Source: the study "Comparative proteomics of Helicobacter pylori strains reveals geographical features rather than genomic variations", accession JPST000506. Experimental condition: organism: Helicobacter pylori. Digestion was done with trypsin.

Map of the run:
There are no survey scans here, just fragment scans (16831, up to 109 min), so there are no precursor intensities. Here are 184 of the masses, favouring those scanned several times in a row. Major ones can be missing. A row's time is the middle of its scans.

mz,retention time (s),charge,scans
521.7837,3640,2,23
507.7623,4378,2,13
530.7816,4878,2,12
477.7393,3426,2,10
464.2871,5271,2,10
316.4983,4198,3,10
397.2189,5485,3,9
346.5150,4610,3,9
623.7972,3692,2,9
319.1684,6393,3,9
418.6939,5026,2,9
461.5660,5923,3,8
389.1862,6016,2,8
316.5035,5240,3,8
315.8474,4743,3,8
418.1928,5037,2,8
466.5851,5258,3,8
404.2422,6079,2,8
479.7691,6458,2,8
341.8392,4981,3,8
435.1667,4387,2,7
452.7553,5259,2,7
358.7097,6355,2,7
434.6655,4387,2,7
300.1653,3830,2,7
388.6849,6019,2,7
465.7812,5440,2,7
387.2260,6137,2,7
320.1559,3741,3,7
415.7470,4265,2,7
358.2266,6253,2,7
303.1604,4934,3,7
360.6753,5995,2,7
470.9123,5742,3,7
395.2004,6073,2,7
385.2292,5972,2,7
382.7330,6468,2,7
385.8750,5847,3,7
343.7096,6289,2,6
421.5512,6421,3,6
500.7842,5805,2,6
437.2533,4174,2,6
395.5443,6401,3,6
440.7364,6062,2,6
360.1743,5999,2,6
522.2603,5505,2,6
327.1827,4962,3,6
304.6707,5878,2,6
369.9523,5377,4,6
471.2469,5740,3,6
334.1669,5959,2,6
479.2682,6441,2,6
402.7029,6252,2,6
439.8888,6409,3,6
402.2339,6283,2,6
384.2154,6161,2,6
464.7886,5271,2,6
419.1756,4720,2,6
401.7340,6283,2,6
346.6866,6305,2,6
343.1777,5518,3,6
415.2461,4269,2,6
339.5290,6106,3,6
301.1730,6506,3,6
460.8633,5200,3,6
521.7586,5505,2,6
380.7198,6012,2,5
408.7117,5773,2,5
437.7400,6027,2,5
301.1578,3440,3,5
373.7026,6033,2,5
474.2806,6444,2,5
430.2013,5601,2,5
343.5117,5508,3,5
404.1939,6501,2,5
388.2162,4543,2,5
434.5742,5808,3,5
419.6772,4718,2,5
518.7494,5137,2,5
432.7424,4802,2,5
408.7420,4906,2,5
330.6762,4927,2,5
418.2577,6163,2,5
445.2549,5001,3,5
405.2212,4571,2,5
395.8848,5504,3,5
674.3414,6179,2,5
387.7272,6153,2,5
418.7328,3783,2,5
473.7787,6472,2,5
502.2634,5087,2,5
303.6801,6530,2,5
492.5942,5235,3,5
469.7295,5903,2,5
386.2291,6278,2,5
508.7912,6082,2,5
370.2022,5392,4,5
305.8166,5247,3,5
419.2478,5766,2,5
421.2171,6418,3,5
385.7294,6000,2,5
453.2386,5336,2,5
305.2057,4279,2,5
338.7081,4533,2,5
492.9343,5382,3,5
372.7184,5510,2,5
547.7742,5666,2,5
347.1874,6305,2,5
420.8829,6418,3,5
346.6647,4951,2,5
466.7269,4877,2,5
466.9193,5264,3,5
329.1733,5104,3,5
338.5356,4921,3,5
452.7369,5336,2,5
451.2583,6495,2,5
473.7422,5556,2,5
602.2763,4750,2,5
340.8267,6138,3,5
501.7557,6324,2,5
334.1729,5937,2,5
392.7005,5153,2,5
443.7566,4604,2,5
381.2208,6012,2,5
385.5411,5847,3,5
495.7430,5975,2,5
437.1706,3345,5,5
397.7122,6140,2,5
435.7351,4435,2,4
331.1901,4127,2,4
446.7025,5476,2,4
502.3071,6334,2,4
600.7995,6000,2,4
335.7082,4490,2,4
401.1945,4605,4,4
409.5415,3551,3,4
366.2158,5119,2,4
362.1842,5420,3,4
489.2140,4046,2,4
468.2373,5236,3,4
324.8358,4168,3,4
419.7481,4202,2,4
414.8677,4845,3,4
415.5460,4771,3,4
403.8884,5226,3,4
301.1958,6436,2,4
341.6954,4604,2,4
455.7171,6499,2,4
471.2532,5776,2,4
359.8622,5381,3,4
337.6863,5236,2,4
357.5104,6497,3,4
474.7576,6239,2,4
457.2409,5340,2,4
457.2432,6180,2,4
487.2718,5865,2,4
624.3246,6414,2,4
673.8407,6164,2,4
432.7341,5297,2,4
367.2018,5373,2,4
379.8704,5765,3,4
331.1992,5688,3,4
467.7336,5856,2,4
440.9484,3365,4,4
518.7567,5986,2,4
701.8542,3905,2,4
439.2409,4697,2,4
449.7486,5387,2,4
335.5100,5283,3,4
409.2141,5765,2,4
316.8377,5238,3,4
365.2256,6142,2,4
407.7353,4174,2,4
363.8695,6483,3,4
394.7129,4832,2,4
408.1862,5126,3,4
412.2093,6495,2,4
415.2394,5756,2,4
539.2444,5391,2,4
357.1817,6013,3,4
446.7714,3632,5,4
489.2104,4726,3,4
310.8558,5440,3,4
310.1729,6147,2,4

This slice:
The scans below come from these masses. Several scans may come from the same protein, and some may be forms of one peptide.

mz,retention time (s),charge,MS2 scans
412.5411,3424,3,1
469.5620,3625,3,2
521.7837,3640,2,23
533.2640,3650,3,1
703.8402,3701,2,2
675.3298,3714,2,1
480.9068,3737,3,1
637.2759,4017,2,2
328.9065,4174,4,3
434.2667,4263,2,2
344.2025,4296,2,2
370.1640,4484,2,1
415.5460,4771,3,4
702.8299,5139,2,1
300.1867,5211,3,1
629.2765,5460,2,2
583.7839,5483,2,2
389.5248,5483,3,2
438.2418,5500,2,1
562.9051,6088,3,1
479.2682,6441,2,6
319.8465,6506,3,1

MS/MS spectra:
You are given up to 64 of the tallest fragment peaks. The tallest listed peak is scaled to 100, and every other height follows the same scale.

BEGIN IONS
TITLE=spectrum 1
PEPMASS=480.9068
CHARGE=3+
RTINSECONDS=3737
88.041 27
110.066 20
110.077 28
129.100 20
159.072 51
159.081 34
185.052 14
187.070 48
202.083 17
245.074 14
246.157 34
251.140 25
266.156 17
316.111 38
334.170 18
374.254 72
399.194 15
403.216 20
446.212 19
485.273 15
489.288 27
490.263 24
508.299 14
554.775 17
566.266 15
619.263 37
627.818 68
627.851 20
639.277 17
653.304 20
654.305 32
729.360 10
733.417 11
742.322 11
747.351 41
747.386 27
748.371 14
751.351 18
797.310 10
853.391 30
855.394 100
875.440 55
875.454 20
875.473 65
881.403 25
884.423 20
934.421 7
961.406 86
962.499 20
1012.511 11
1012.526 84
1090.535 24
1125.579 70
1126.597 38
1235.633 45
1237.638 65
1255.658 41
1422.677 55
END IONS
Assignments: 374.254 is y3 | 747.351 is y6 | 875.454 is y7 | 1012.511 is y8 | 1125.579 is y9 | 627.818 is y10++ | 187.070 is b2 | 316.111 is b3 | 566.266 is b5 | 129.100 is y1-H2O | 729.360 is y6-H2O | 554.775 is y9-NH3++ | 1237.638 is y10-NH3 | 934.421 is b8-H2O | 639.277 is b11-NH3++ | 159.072 is a2
Best hit: DAELHKEEDARK, near certain
From: Chaperone protein DnaK (dnaK, Q9ZMW4)

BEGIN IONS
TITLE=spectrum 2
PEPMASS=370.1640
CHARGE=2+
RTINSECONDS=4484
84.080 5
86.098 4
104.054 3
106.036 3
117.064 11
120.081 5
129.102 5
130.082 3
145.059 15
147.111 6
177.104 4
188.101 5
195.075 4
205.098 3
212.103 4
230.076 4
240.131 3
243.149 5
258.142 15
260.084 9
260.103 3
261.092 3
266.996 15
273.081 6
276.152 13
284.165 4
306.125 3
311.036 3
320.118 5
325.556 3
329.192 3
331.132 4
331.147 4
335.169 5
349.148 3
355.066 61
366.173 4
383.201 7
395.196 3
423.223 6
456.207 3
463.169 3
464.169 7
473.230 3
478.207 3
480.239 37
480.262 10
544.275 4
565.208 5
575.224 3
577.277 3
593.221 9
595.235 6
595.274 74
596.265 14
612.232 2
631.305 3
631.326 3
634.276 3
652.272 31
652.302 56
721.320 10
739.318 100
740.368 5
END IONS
Assignments: 147.111 is y1 | 276.152 is y2 | 423.223 is y3 | 480.239 is y4 | 595.274 is y5 | 652.302 is y6 | 145.059 is b2 | 260.084 is b3 | 464.169 is b5 | 593.221 is b6 | 129.102 is y1-H2O | 258.142 is y2-H2O | 634.276 is y6-H2O | 117.064 is a2 | 739.318 is precursor | 230.076 is int. GDG | 320.118 is int. DGF | 84.080 is immonium K-NH3 | 120.081 is immonium F
Best hit: SGDGFEK, near certain
From: RNA polymerase sigma factor RpoD (rpoD, Q9ZMY3)

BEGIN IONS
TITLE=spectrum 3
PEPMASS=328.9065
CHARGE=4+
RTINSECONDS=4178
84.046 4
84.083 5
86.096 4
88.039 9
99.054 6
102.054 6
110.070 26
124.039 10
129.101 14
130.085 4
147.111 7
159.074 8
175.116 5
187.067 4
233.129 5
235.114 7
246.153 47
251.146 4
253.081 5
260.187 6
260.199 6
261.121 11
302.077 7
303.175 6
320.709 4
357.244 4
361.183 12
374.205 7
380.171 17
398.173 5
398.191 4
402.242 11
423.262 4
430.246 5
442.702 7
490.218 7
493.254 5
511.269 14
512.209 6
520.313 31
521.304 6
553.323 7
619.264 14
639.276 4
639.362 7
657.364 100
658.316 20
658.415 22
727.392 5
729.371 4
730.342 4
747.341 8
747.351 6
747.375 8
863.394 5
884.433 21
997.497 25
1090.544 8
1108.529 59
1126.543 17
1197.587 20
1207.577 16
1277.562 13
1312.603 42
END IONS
Against scan 1, this peptide measures about 128.10 Da lighter. The peaks in common include that scan's b2. Moved by the same mass: scan 1's y3 to 246.153 (y2 here), y6 to 619.264 (y5 here), y7 to 747.351 (y6 here), y9 to 997.497 (y8 here).
Assignments: 175.116 is y1 | 246.153 is y2 | 361.183 is y3 | 490.218 is y4 | 619.264 is y5 | 747.351 is y6 | 884.433 is y7 | 997.497 is y8 | 1126.543 is y9 | 1197.587 is y10 | 187.067 is b2 | 380.171 is b10+++ | 730.342 is y6-NH3 | 1108.529 is y9-H2O | 88.039 is a1 | 159.074 is a2 | 1312.603 is precursor | 86.096 is immonium L/I | 102.054 is immonium E | 110.070 is immonium H
Best hit: DAELHKEEDAR, near certain
From: Chaperone protein DnaK (dnaK, Q9ZMW4)

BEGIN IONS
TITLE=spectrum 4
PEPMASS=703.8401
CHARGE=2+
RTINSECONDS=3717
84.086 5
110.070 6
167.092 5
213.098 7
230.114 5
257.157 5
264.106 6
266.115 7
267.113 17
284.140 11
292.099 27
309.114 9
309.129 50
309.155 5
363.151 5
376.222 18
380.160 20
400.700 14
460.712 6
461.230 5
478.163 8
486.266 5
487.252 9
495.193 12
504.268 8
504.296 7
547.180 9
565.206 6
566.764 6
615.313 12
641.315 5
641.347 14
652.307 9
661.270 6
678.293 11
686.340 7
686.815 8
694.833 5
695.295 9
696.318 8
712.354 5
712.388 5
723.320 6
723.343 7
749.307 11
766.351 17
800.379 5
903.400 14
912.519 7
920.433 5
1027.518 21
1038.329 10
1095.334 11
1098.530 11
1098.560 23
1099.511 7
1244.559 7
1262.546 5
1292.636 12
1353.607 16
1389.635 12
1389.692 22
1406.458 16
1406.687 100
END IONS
Assignments: 376.222 is y3 | 504.268 is y4 | 641.347 is y5 | 712.388 is y6 | 1027.518 is y9 | 1098.560 is y10 | 1292.636 is y11 | 309.129 is b2 | 380.160 is b3 | 495.193 is b4 | 766.351 is b7 | 903.400 is b8 | 566.764 is b10++ | 486.266 is y4-H2O | 487.252 is y4-NH3 | 292.099 is b2-NH3 | 478.163 is b4-NH3 | 565.206 is b5-NH3 | 678.293 is b6-NH3 | 749.307 is b7-NH3 | 694.833 is precursor-H2O++ | 1406.687 is precursor | 230.114 is int. QT | 110.070 is immonium H
Best hit: NH(+57.02)ADSLAHQTQK, likely or (+57.02)-NHADSLAHQTQK, long shot
From: Chaperone protein DnaK (dnaK, Q9ZMW4)

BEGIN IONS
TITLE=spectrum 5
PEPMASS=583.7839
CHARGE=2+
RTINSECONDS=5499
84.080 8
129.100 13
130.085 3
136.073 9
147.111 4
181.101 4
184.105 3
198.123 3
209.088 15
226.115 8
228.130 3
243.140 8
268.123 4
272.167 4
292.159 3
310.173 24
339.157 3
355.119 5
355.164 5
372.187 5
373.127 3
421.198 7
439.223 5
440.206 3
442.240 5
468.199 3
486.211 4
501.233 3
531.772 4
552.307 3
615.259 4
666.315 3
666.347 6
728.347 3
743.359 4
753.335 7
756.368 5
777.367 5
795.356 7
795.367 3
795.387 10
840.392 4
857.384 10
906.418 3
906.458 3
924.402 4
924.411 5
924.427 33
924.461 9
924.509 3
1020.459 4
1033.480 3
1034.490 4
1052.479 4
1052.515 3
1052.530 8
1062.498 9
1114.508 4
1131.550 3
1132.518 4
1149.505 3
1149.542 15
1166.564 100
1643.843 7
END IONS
Assignments: 147.111 is y1 | 310.173 is y2 | 439.223 is y3 | 552.307 is y4 | 666.347 is y5 | 795.387 is y6 | 924.427 is y7 | 1052.530 is y8 | 243.140 is b2 | 372.187 is b3 | 501.233 is b4 | 728.347 is b6 | 857.384 is b7 | 1020.459 is b8 | 130.085 is y1-NH3 | 777.367 is y6-H2O | 906.418 is y7-H2O | 226.115 is b2-NH3 | 355.164 is b3-NH3 | 1166.564 is precursor | 84.080 is immonium K-NH3 | 136.073 is immonium Y
Best hit: NKEENLEYK, near certain
From: Carboxyl-terminal protease (A0A6F8E842)

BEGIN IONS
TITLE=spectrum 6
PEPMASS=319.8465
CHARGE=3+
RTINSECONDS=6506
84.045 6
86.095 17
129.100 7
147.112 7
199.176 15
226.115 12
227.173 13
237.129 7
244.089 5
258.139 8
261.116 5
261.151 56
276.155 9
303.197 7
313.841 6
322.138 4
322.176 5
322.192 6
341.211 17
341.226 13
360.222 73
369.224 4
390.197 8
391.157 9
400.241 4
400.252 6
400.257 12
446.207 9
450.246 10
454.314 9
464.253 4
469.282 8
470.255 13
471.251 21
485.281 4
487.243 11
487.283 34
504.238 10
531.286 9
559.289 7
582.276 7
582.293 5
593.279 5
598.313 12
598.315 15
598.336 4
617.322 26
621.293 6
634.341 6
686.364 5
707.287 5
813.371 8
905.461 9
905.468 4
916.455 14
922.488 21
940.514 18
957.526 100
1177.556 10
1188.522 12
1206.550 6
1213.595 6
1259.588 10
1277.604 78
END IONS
Assignments: 147.112 is y1 | 261.151 is y2 | 360.222 is y3 | 617.322 is y5 | 227.173 is b2 | 341.211 is b3 | 470.255 is b4 | 598.315 is b5 | 129.100 is y1-H2O | 471.251 is y4-NH3 | 199.176 is a2 | 313.841 is precursor-H2O+++ | 957.526 is precursor | 84.045 is immonium E-H2O | 86.095 is immonium L/I
Best hit: LLNEQVNK, near certain
From: Ferritin (BB432_03025, A0A0J8H1R0)

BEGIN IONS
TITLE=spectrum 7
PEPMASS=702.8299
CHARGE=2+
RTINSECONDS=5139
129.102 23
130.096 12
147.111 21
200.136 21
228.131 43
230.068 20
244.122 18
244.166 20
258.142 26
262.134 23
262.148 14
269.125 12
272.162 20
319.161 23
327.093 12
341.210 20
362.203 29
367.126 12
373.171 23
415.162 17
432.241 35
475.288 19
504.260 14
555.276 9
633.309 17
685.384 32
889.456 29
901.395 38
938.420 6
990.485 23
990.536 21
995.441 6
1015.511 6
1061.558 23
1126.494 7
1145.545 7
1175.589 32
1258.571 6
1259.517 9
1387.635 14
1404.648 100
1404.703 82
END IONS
Assignments: 147.111 is y1 | 504.260 is y4 | 633.309 is y5 | 889.456 is y7 | 1061.558 is y9 | 1175.589 is y10 | 415.162 is b4 | 901.395 is b8 | 1258.571 is b11 | 129.102 is y1-H2O | 373.171 is y3-H2O | 327.093 is b3-NH3 | 1126.494 is b10-NH3
Best hit: NDNATK(+57.02)AELEDK, likely
From: Chaperone protein DnaK (dnaK, Q9ZMW4), if the peptide is right

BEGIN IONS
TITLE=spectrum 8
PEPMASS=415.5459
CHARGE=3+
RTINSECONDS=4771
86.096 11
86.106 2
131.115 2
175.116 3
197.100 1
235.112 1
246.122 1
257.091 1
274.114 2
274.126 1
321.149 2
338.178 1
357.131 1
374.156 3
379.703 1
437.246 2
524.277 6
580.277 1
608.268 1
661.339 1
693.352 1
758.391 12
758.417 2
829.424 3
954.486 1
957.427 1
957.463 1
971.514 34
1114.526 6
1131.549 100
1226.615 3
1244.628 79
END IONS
Assignments: 175.116 is y1 | 338.178 is y2 | 437.246 is y3 | 524.277 is y4 | 661.339 is y5 | 758.391 is y6 | 379.703 is y6++ | 971.514 is y8 | 1131.549 is y9 | 274.126 is b2 | 321.149 is y2-NH3 | 954.486 is y8-NH3 | 1114.526 is y9-NH3 | 1244.628 is precursor | 374.156 is int. C(+57.02)GR | 86.096 is immonium L/I
Best hit: IC(+57.02)GRPHSVYR, near certain
From: Small ribosomal subunit protein uS14 (rpsZ, P56021)

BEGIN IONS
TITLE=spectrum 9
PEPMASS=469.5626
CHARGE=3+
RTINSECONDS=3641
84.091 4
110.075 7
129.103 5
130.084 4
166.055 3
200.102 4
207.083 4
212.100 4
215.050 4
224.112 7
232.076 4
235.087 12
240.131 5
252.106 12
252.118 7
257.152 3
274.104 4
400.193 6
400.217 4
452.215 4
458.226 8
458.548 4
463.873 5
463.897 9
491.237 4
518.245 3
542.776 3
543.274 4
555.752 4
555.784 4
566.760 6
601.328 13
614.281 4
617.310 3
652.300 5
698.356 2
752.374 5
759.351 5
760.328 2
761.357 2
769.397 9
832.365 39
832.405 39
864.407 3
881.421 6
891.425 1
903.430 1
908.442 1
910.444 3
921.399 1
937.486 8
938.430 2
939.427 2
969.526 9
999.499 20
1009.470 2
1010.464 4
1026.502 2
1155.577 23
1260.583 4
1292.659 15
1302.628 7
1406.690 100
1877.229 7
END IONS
Assignments: 698.356 is y5 | 769.397 is y6 | 969.526 is y8 | 542.776 is y9++ | 1155.577 is y10 | 1292.659 is y11 | 252.106 is b2 | 452.215 is b8++ | 566.760 is b10++ | 1260.583 is b11 | 129.103 is y1-H2O | 130.084 is y1-NH3 | 752.374 is y6-NH3 | 235.087 is b2-NH3 | 224.112 is a2 | 463.897 is precursor-NH3+++ | 1406.690 is precursor | 274.104 is int. ADS
Best hit: NHADSLAH(+57.02)QTQK, very likely
From: Chaperone protein DnaK (dnaK, Q9ZMW4)

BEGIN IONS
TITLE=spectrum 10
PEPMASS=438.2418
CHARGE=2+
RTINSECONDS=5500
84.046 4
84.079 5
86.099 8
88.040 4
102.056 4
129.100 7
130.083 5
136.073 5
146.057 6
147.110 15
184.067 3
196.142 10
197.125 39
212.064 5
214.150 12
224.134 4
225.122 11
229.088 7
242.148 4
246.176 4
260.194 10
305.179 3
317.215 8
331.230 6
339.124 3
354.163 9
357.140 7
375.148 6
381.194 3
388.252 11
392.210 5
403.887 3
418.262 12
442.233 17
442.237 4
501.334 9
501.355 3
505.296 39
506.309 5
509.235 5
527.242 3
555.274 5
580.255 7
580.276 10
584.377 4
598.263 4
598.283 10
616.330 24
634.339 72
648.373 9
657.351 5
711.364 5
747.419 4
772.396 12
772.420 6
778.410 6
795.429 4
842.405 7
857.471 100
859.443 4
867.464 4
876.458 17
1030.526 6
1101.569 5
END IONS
Assignments: 147.110 is y1 | 260.194 is y2 | 331.230 is y3 | 418.262 is y4 | 505.296 is y5 | 634.339 is y6 | 747.419 is y7 | 242.148 is b2 | 129.100 is y1-H2O | 130.083 is y1-NH3 | 616.330 is y6-H2O | 224.134 is b2-H2O | 225.122 is b2-NH3 | 354.163 is b3-NH3 | 527.242 is b5-H2O | 598.283 is b6-H2O | 711.364 is b7-H2O | 214.150 is a2 | 375.148 is int. ESSA | 84.079 is immonium K-NH3
Best hit: QIESSAIK, near certain
From: RNA polymerase sigma factor RpoD (rpoD, Q9ZMY3)

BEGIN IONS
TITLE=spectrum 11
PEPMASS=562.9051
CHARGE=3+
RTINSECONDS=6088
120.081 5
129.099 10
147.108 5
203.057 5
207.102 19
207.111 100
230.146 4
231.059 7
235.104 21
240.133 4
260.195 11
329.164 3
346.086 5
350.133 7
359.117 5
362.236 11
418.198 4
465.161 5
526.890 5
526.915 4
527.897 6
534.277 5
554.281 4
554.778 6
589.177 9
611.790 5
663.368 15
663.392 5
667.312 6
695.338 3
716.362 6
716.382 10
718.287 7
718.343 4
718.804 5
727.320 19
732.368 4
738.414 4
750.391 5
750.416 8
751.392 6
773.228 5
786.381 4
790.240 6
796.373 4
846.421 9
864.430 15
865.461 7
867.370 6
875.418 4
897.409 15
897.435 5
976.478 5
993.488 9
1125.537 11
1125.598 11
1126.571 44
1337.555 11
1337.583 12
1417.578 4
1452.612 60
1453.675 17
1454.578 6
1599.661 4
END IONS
Assignments: 362.236 is y3 | 663.368 is y6 | 750.391 is y7 | 864.430 is y8 | 993.488 is y9 | 611.790 is y11++ | 1337.583 is y12 | 1452.612 is y13 | 1599.661 is y14 | 235.104 is b2 | 350.133 is b3 | 465.161 is b4 | 846.421 is y8-H2O | 718.287 is y13-NH3++ | 207.111 is a2 | 231.059 is int. DD | 346.086 is int. DDD | 359.117 is int. DNE | 120.081 is immonium F
Best hit: SFDDDNENSVSDSKK, near certain
From: a variant or close relative of RNA polymerase sigma factor RpoD (rpoD, Q9ZMY3)

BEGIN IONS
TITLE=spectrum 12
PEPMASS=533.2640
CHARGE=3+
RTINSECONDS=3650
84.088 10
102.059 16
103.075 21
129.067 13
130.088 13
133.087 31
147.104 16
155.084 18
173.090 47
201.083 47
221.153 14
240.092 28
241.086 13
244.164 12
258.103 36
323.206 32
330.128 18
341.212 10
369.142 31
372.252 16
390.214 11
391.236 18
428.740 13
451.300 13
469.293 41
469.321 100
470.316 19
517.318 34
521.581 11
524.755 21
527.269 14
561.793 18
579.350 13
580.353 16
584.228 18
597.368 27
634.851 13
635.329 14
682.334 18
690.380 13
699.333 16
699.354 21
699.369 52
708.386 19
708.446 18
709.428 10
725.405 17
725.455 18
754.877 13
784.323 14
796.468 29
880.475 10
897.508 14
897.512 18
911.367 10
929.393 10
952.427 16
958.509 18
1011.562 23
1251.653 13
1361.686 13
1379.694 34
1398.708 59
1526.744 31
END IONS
Assignments: 469.321 is y4 | 597.368 is y5 | 796.468 is y7 | 897.512 is y8 | 1011.562 is y9 | 699.354 is y12++ | 1526.744 is y13 | 201.083 is b2 | 330.128 is b3 | 130.088 is y1-NH3 | 451.300 is y4-H2O | 580.353 is y5-NH3 | 880.475 is y8-NH3 | 561.793 is y10-H2O++ | 1251.653 is y11-NH3 | 1379.694 is y12-H2O | 754.877 is y13-H2O++ | 784.323 is b7-H2O | 173.090 is a2 | 527.269 is precursor-H2O+++ | 323.206 is int. PPK
Best hit: AEEQENTAQQPPKK, near certain
From: Flagellar protein FliL (fliL, A0AB37V1A8)

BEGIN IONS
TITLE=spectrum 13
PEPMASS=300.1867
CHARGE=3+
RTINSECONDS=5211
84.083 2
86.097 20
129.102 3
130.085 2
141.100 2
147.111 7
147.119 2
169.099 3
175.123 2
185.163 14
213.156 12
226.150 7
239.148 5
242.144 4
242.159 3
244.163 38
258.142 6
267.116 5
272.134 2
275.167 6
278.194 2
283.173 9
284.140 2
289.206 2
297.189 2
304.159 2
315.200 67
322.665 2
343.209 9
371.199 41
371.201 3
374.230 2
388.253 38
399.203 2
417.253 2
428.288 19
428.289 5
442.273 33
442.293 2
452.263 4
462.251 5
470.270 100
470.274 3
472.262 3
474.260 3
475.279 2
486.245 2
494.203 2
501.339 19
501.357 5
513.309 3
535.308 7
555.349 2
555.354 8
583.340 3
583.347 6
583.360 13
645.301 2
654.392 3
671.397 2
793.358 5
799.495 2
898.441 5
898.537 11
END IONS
Assignments: 147.111 is y1 | 244.163 is y2 | 315.200 is y3 | 428.288 is y4 | 371.201 is b3 | 470.274 is b4 | 583.360 is b5 | 654.392 is b6 | 129.102 is y1-H2O | 130.085 is y1-NH3 | 297.189 is y3-H2O | 239.148 is b2-NH3 | 452.263 is b4-H2O | 283.173 is b5-H2O++ | 343.209 is a3 | 442.273 is a4 | 555.354 is a5 | 86.097 is immonium L/I
Best hit: VRDVIAPK isolated at M+1, near certain
From: Cyclic dehypoxanthine futalosine synthase (mqnC, A0A438PUC9)

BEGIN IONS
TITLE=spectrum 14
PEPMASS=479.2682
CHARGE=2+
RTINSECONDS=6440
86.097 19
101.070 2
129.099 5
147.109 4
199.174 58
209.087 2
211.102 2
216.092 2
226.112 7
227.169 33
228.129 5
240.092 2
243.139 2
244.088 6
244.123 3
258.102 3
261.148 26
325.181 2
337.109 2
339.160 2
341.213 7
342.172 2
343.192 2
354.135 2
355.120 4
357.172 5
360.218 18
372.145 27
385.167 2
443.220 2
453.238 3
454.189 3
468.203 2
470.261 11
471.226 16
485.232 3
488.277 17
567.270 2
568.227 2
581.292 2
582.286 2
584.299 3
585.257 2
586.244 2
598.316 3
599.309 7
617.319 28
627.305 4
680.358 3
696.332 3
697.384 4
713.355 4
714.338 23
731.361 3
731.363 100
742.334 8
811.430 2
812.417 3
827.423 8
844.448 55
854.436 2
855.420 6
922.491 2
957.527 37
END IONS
Same neutral mass as scan 6, at another charge. Shared peaks include scan 6's b3, b4, b5, y3 and y5.
Assignments: 360.218 is y3 | 488.277 is y4 | 617.319 is y5 | 731.363 is y6 | 844.448 is y7 | 341.213 is b3 | 470.261 is b4 | 598.316 is b5 | 697.384 is b6 | 811.430 is b7 | 343.192 is y3-NH3 | 599.309 is y5-H2O | 713.355 is y6-H2O | 714.338 is y6-NH3 | 827.423 is y7-NH3 | 453.238 is b4-NH3 | 581.292 is b5-NH3 | 680.358 is b6-NH3 | 957.527 is precursor | 342.172 is int. QVN | 357.172 is int. LNE | 485.232 is int. LNEQ | 86.097 is immonium L/I | 101.070 is immonium Q
Best hit: LLNEQVNK, near certain
From: Ferritin (BB432_03025, A0A0J8H1R0)

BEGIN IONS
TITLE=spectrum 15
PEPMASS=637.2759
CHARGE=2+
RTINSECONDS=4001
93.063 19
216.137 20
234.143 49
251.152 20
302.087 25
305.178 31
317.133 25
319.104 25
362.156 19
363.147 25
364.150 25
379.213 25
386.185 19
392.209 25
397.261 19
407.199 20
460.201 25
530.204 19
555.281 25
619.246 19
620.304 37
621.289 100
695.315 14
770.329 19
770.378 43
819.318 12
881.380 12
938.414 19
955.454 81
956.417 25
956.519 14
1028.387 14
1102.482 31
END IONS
Assignments: 234.143 is y2 | 305.178 is y3 | 392.209 is y4 | 555.281 is y5 | 770.378 is y7 | 955.454 is y9 | 1102.482 is y10 | 319.104 is b3 | 216.137 is y2-H2O | 938.414 is y9-NH3
Best hit: GNM(+15.99)GQTNYSASK, near certain
From: 3-oxoacyl-[acyl-carrier-protein] reductase (fabG, A0A7K1P154)

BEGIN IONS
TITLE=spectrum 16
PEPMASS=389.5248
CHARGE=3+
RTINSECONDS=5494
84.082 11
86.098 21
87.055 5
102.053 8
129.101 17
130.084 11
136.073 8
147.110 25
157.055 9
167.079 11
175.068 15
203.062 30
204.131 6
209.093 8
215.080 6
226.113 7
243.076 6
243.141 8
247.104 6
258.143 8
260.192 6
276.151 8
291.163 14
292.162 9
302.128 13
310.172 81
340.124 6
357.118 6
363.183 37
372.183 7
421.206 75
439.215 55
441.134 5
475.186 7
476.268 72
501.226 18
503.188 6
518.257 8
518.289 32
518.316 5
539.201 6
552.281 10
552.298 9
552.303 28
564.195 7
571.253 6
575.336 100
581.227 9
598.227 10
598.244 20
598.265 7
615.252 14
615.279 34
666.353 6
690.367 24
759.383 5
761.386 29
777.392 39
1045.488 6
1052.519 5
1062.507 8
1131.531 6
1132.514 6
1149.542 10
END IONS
The same neutral mass as scan 5, at another charge and at about the same time. Shared peaks include scan 5's b3, b4, y1, y2, y3, y4, y5 and y8.
Assignments: 147.110 is y1 | 310.172 is y2 | 439.215 is y3 | 552.303 is y4 | 666.353 is y5 | 1052.519 is y8 | 243.141 is b2 | 372.183 is b3 | 501.226 is b4 | 615.279 is b5 | 129.101 is y1-H2O | 130.084 is y1-NH3 | 292.162 is y2-H2O | 421.206 is y3-H2O | 777.392 is y6-H2O | 518.257 is y8-NH3++ | 226.113 is b2-NH3 | 598.244 is b5-NH3 | 87.055 is a1 | 258.143 is int. KE | 86.098 is immonium L/I | 102.053 is immonium E | 136.073 is immonium Y
Best hit: NKEENLEYK, near certain
From: Carboxyl-terminal protease (A0A6F8E842)

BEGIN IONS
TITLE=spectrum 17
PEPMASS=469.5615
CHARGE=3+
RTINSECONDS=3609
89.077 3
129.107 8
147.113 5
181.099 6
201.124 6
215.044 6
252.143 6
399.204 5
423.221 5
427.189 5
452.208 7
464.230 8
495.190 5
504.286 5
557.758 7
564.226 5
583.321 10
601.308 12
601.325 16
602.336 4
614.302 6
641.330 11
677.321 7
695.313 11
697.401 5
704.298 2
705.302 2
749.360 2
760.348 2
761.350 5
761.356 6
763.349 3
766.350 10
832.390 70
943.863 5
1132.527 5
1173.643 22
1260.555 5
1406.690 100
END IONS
Assignments: 147.113 is y1 | 504.286 is y4 | 641.330 is y5 | 495.190 is b4 | 695.313 is b6 | 766.350 is b7 | 452.208 is b8++ | 1132.527 is b10 | 1260.555 is b11 | 564.226 is b5-H2O | 557.758 is b10-H2O++
Best hit: (+57.02)-NHADSLAHQTQK, likely
From: Chaperone protein DnaK (dnaK, Q9ZMW4), if the peptide is right

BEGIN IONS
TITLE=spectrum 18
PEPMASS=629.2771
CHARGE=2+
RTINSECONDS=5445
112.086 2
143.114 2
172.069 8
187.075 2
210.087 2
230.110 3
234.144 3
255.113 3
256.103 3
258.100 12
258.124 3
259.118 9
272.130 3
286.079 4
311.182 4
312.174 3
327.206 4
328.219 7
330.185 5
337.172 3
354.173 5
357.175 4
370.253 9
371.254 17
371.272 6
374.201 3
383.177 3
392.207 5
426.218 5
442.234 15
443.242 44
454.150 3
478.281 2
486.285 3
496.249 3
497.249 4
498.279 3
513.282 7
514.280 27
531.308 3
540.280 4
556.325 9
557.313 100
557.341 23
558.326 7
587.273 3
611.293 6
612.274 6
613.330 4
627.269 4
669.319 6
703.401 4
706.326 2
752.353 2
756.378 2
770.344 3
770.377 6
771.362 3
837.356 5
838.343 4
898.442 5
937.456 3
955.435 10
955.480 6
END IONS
Compared with scan 15, this peptide measures about 16.00 Da lighter. Shared peaks include that scan's y2, y4, y7 and y9.
Assignments: 234.144 is y2 | 392.207 is y4 | 669.319 is y6 | 770.377 is y7 | 898.442 is y8 | 955.435 is y9 | 172.069 is b2 | 374.201 is y4-H2O | 752.353 is y7-H2O | 937.456 is y9-H2O
Best hit: GNMGQTNYSASK, very likely
From: 3-oxoacyl-[acyl-carrier-protein] reductase (fabG, A0A7K1P154)

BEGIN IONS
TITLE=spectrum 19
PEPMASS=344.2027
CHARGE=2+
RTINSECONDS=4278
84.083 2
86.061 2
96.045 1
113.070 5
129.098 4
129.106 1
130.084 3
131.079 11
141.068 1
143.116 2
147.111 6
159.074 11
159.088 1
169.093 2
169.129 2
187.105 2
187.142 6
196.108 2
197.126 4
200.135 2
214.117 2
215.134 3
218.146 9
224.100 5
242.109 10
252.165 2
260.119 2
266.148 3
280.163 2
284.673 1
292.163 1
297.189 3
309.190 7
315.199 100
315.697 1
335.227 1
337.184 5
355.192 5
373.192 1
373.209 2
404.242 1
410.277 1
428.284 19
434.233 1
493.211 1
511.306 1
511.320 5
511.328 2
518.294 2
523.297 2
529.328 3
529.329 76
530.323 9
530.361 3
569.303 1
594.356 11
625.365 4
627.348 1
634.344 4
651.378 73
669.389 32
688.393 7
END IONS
Assignments: 147.111 is y1 | 218.146 is y2 | 315.199 is y3 | 428.284 is y4 | 529.329 is y5 | 315.697 is y6++ | 159.074 is b2 | 260.119 is b3 | 373.209 is b4 | 130.084 is y1-NH3 | 200.135 is y2-H2O | 297.189 is y3-H2O | 511.320 is y5-H2O | 141.068 is b2-H2O | 242.109 is b3-H2O | 355.192 is b4-H2O | 523.297 is b6-H2O | 131.079 is a2 | 169.093 is int. PA
Best hit: GTTIPAK, near certain
From: Chaperone protein DnaK (dnaK, Q9ZMW4)

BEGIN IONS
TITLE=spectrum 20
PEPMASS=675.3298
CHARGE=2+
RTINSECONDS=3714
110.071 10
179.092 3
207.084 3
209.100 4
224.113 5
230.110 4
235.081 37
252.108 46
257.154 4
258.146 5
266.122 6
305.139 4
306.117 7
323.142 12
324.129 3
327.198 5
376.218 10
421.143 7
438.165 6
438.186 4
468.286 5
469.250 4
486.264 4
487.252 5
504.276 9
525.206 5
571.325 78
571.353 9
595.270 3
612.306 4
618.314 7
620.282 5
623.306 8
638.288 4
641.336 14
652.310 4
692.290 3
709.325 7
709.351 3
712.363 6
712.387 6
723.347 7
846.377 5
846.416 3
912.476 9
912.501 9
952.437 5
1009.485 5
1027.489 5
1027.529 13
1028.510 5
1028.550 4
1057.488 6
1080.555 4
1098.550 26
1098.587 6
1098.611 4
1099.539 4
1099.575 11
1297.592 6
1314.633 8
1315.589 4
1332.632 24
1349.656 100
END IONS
Against scan 9, the neutral mass is about 57.02 Da lighter. Shared peaks include scan 9's b2. Shifted by that mass: that scan's y5 to 641.336, y6 to 712.363, y8 to 912.501, y10 to 1098.550.
Assignments: 376.218 is y3 | 504.276 is y4 | 641.336 is y5 | 712.363 is y6 | 912.501 is y8 | 1027.529 is y9 | 1098.550 is y10 | 618.314 is y11++ | 252.108 is b2 | 323.142 is b3 | 438.165 is b4 | 525.206 is b5 | 638.288 is b6 | 709.325 is b7 | 846.377 is b8 | 258.146 is y2-NH3 | 486.264 is y4-H2O | 487.252 is y4-NH3 | 1080.555 is y10-H2O | 235.081 is b2-NH3 | 305.139 is b3-H2O | 306.117 is b3-NH3 | 421.143 is b4-NH3 | 620.282 is b6-H2O | 692.290 is b7-NH3 | 1057.488 is b10-H2O | 224.113 is a2 | 1349.656 is precursor | 266.122 is int. HQ | 324.129 is int. HAD | 110.071 is immonium H
Best hit: NHADSLAHQTQK, near certain
From: Chaperone protein DnaK (dnaK, Q9ZMW4)

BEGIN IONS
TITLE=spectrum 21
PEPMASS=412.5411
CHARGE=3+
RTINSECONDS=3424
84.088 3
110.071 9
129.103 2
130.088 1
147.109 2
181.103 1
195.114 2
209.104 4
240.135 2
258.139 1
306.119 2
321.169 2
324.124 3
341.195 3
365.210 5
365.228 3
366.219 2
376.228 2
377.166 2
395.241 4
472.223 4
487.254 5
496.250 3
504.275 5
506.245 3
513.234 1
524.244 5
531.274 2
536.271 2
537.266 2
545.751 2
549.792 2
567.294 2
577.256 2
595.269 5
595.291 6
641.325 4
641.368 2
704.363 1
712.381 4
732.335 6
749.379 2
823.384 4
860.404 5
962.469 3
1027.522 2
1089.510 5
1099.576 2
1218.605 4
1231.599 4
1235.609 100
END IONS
Against scan 20, this peptide measures about 114.04 Da lighter. The peaks in common include that scan's y4, y5 and y9. Moved by the same mass: scan 20's b3 to 209.104 (b2 here), b4 to 324.124 (b3 here), b6 to 524.244 (b5 here), b7 to 595.291 (b6 here), b8 to 732.335 (b7 here).
Assignments: 504.275 is y4 | 641.325 is y5 | 321.169 is y5++ | 712.381 is y6 | 1027.522 is y9 | 209.104 is b2 | 324.124 is b3 | 524.244 is b5 | 595.291 is b6 | 732.335 is b7 | 860.404 is b8 | 1089.510 is b10 | 129.103 is y1-H2O | 130.088 is y1-NH3 | 487.254 is y4-NH3 | 306.119 is b3-H2O | 506.245 is b5-H2O | 472.223 is b9-H2O++ | 496.250 is a5 | 1235.609 is precursor | 110.071 is immonium H
Best hit: HADSLAHQTQK, near certain
From: Chaperone protein DnaK (dnaK, Q9ZMW4)

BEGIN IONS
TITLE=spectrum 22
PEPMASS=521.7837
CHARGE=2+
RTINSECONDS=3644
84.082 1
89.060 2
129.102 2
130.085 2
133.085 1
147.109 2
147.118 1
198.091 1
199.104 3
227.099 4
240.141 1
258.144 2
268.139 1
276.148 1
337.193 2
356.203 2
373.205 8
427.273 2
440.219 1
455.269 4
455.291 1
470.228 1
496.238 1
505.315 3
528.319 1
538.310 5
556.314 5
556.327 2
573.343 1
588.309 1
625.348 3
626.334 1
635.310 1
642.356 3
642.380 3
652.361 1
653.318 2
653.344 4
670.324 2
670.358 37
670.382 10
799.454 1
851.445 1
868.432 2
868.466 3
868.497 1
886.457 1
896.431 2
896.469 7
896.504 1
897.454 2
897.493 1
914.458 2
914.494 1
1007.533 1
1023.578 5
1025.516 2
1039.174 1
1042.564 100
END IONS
Assignments: 373.205 is y3 | 886.457 is y8 | 356.203 is b3 | 455.269 is b4 | 556.314 is b5 | 670.358 is b6 | 129.102 is y1-H2O | 130.085 is y1-NH3 | 258.144 is y2-H2O | 470.228 is y4-NH3 | 670.324 is y6-NH3 | 868.432 is y8-H2O | 268.139 is b2-NH3 | 538.310 is b5-H2O | 440.219 is b8-NH3++ | 427.273 is a4 | 528.319 is a5 | 1042.564 is precursor
Best hit: RQAVTNPEK, near certain
From: Chaperone protein DnaK (dnaK, Q9ZMW4)

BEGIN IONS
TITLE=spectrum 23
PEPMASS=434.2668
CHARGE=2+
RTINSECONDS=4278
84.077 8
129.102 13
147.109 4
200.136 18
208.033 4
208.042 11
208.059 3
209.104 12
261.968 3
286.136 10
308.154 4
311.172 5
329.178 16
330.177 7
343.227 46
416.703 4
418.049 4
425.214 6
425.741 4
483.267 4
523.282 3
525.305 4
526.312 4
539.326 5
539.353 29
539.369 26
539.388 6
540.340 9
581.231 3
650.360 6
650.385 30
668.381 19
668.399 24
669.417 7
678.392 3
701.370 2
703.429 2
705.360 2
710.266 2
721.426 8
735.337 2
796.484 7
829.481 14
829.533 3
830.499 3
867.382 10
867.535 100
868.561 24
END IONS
Assignments: 539.353 is y5 | 668.399 is y6 | 796.484 is y7 | 200.136 is b2 | 329.178 is b3 | 525.305 is b5 | 721.426 is b7 | 129.102 is y1-H2O | 650.385 is y6-H2O | 311.172 is b3-H2O
Best hit: AKEPVPVK, near certain
From: a variant or close relative of RNA polymerase sigma factor RpoD (rpoD, Q9ZMY3)

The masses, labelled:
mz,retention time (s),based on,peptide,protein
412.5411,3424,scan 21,HADSLAHQTQK,dnaK
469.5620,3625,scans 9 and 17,NHADSLAH(+57.02)QTQK,dnaK
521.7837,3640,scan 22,RQAVTNPEK,dnaK
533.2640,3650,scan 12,AEEQENTAQQPPKK,fliL
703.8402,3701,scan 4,NH(+57.02)ADSLAHQTQK (site uncertain),dnaK
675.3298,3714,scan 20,NHADSLAHQTQK,dnaK
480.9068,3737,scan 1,DAELHKEEDARK,dnaK
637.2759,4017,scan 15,GNM(+15.99)GQTNYSASK,fabG
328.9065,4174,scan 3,DAELHKEEDAR,dnaK
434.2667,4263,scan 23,AKEPVPVK,a variant or close relative of rpoD
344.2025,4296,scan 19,GTTIPAK,dnaK
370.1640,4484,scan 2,SGDGFEK,rpoD
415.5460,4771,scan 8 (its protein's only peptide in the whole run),IC(+57.02)GRPHSVYR,rpsZ (rests on one peptide)
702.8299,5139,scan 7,NDNATK(+57.02)AELEDK (uncertain),"dnaK, if the peptide is right"
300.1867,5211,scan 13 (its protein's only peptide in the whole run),VRDVIAPK isolated at M+1,mqnC (rests on one peptide)
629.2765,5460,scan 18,GNMGQTNYSASK,fabG
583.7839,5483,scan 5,NKEENLEYK,Carboxyl-terminal protease (A0A6F8E842)
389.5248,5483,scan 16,NKEENLEYK,Carboxyl-terminal protease (A0A6F8E842)
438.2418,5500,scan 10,QIESSAIK,rpoD
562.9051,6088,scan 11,SFDDDNENSVSDSKK,a variant or close relative of rpoD
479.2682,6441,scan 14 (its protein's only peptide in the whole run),LLNEQVNK,Ferritin (A0A0J8H1R0) (rests on one peptide)
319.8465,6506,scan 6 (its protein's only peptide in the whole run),LLNEQVNK,Ferritin (A0A0J8H1R0) (rests on one peptide)

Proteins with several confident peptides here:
- Scans 1, 3, 4, 9, 19, 20, 21 and 22: 6 peptides of Chaperone protein DnaK (dnaK, Q9ZMW4). These scans cover residues 56-64, 409-415, 512-523 and 531-542 of its 620 residues. Scans 7 and 17 may belong here too.
- Scans 2, 10, 11 and 23: 4 peptides of RNA polymerase sigma factor RpoD (rpoD, Q9ZMY3) or of its close relatives.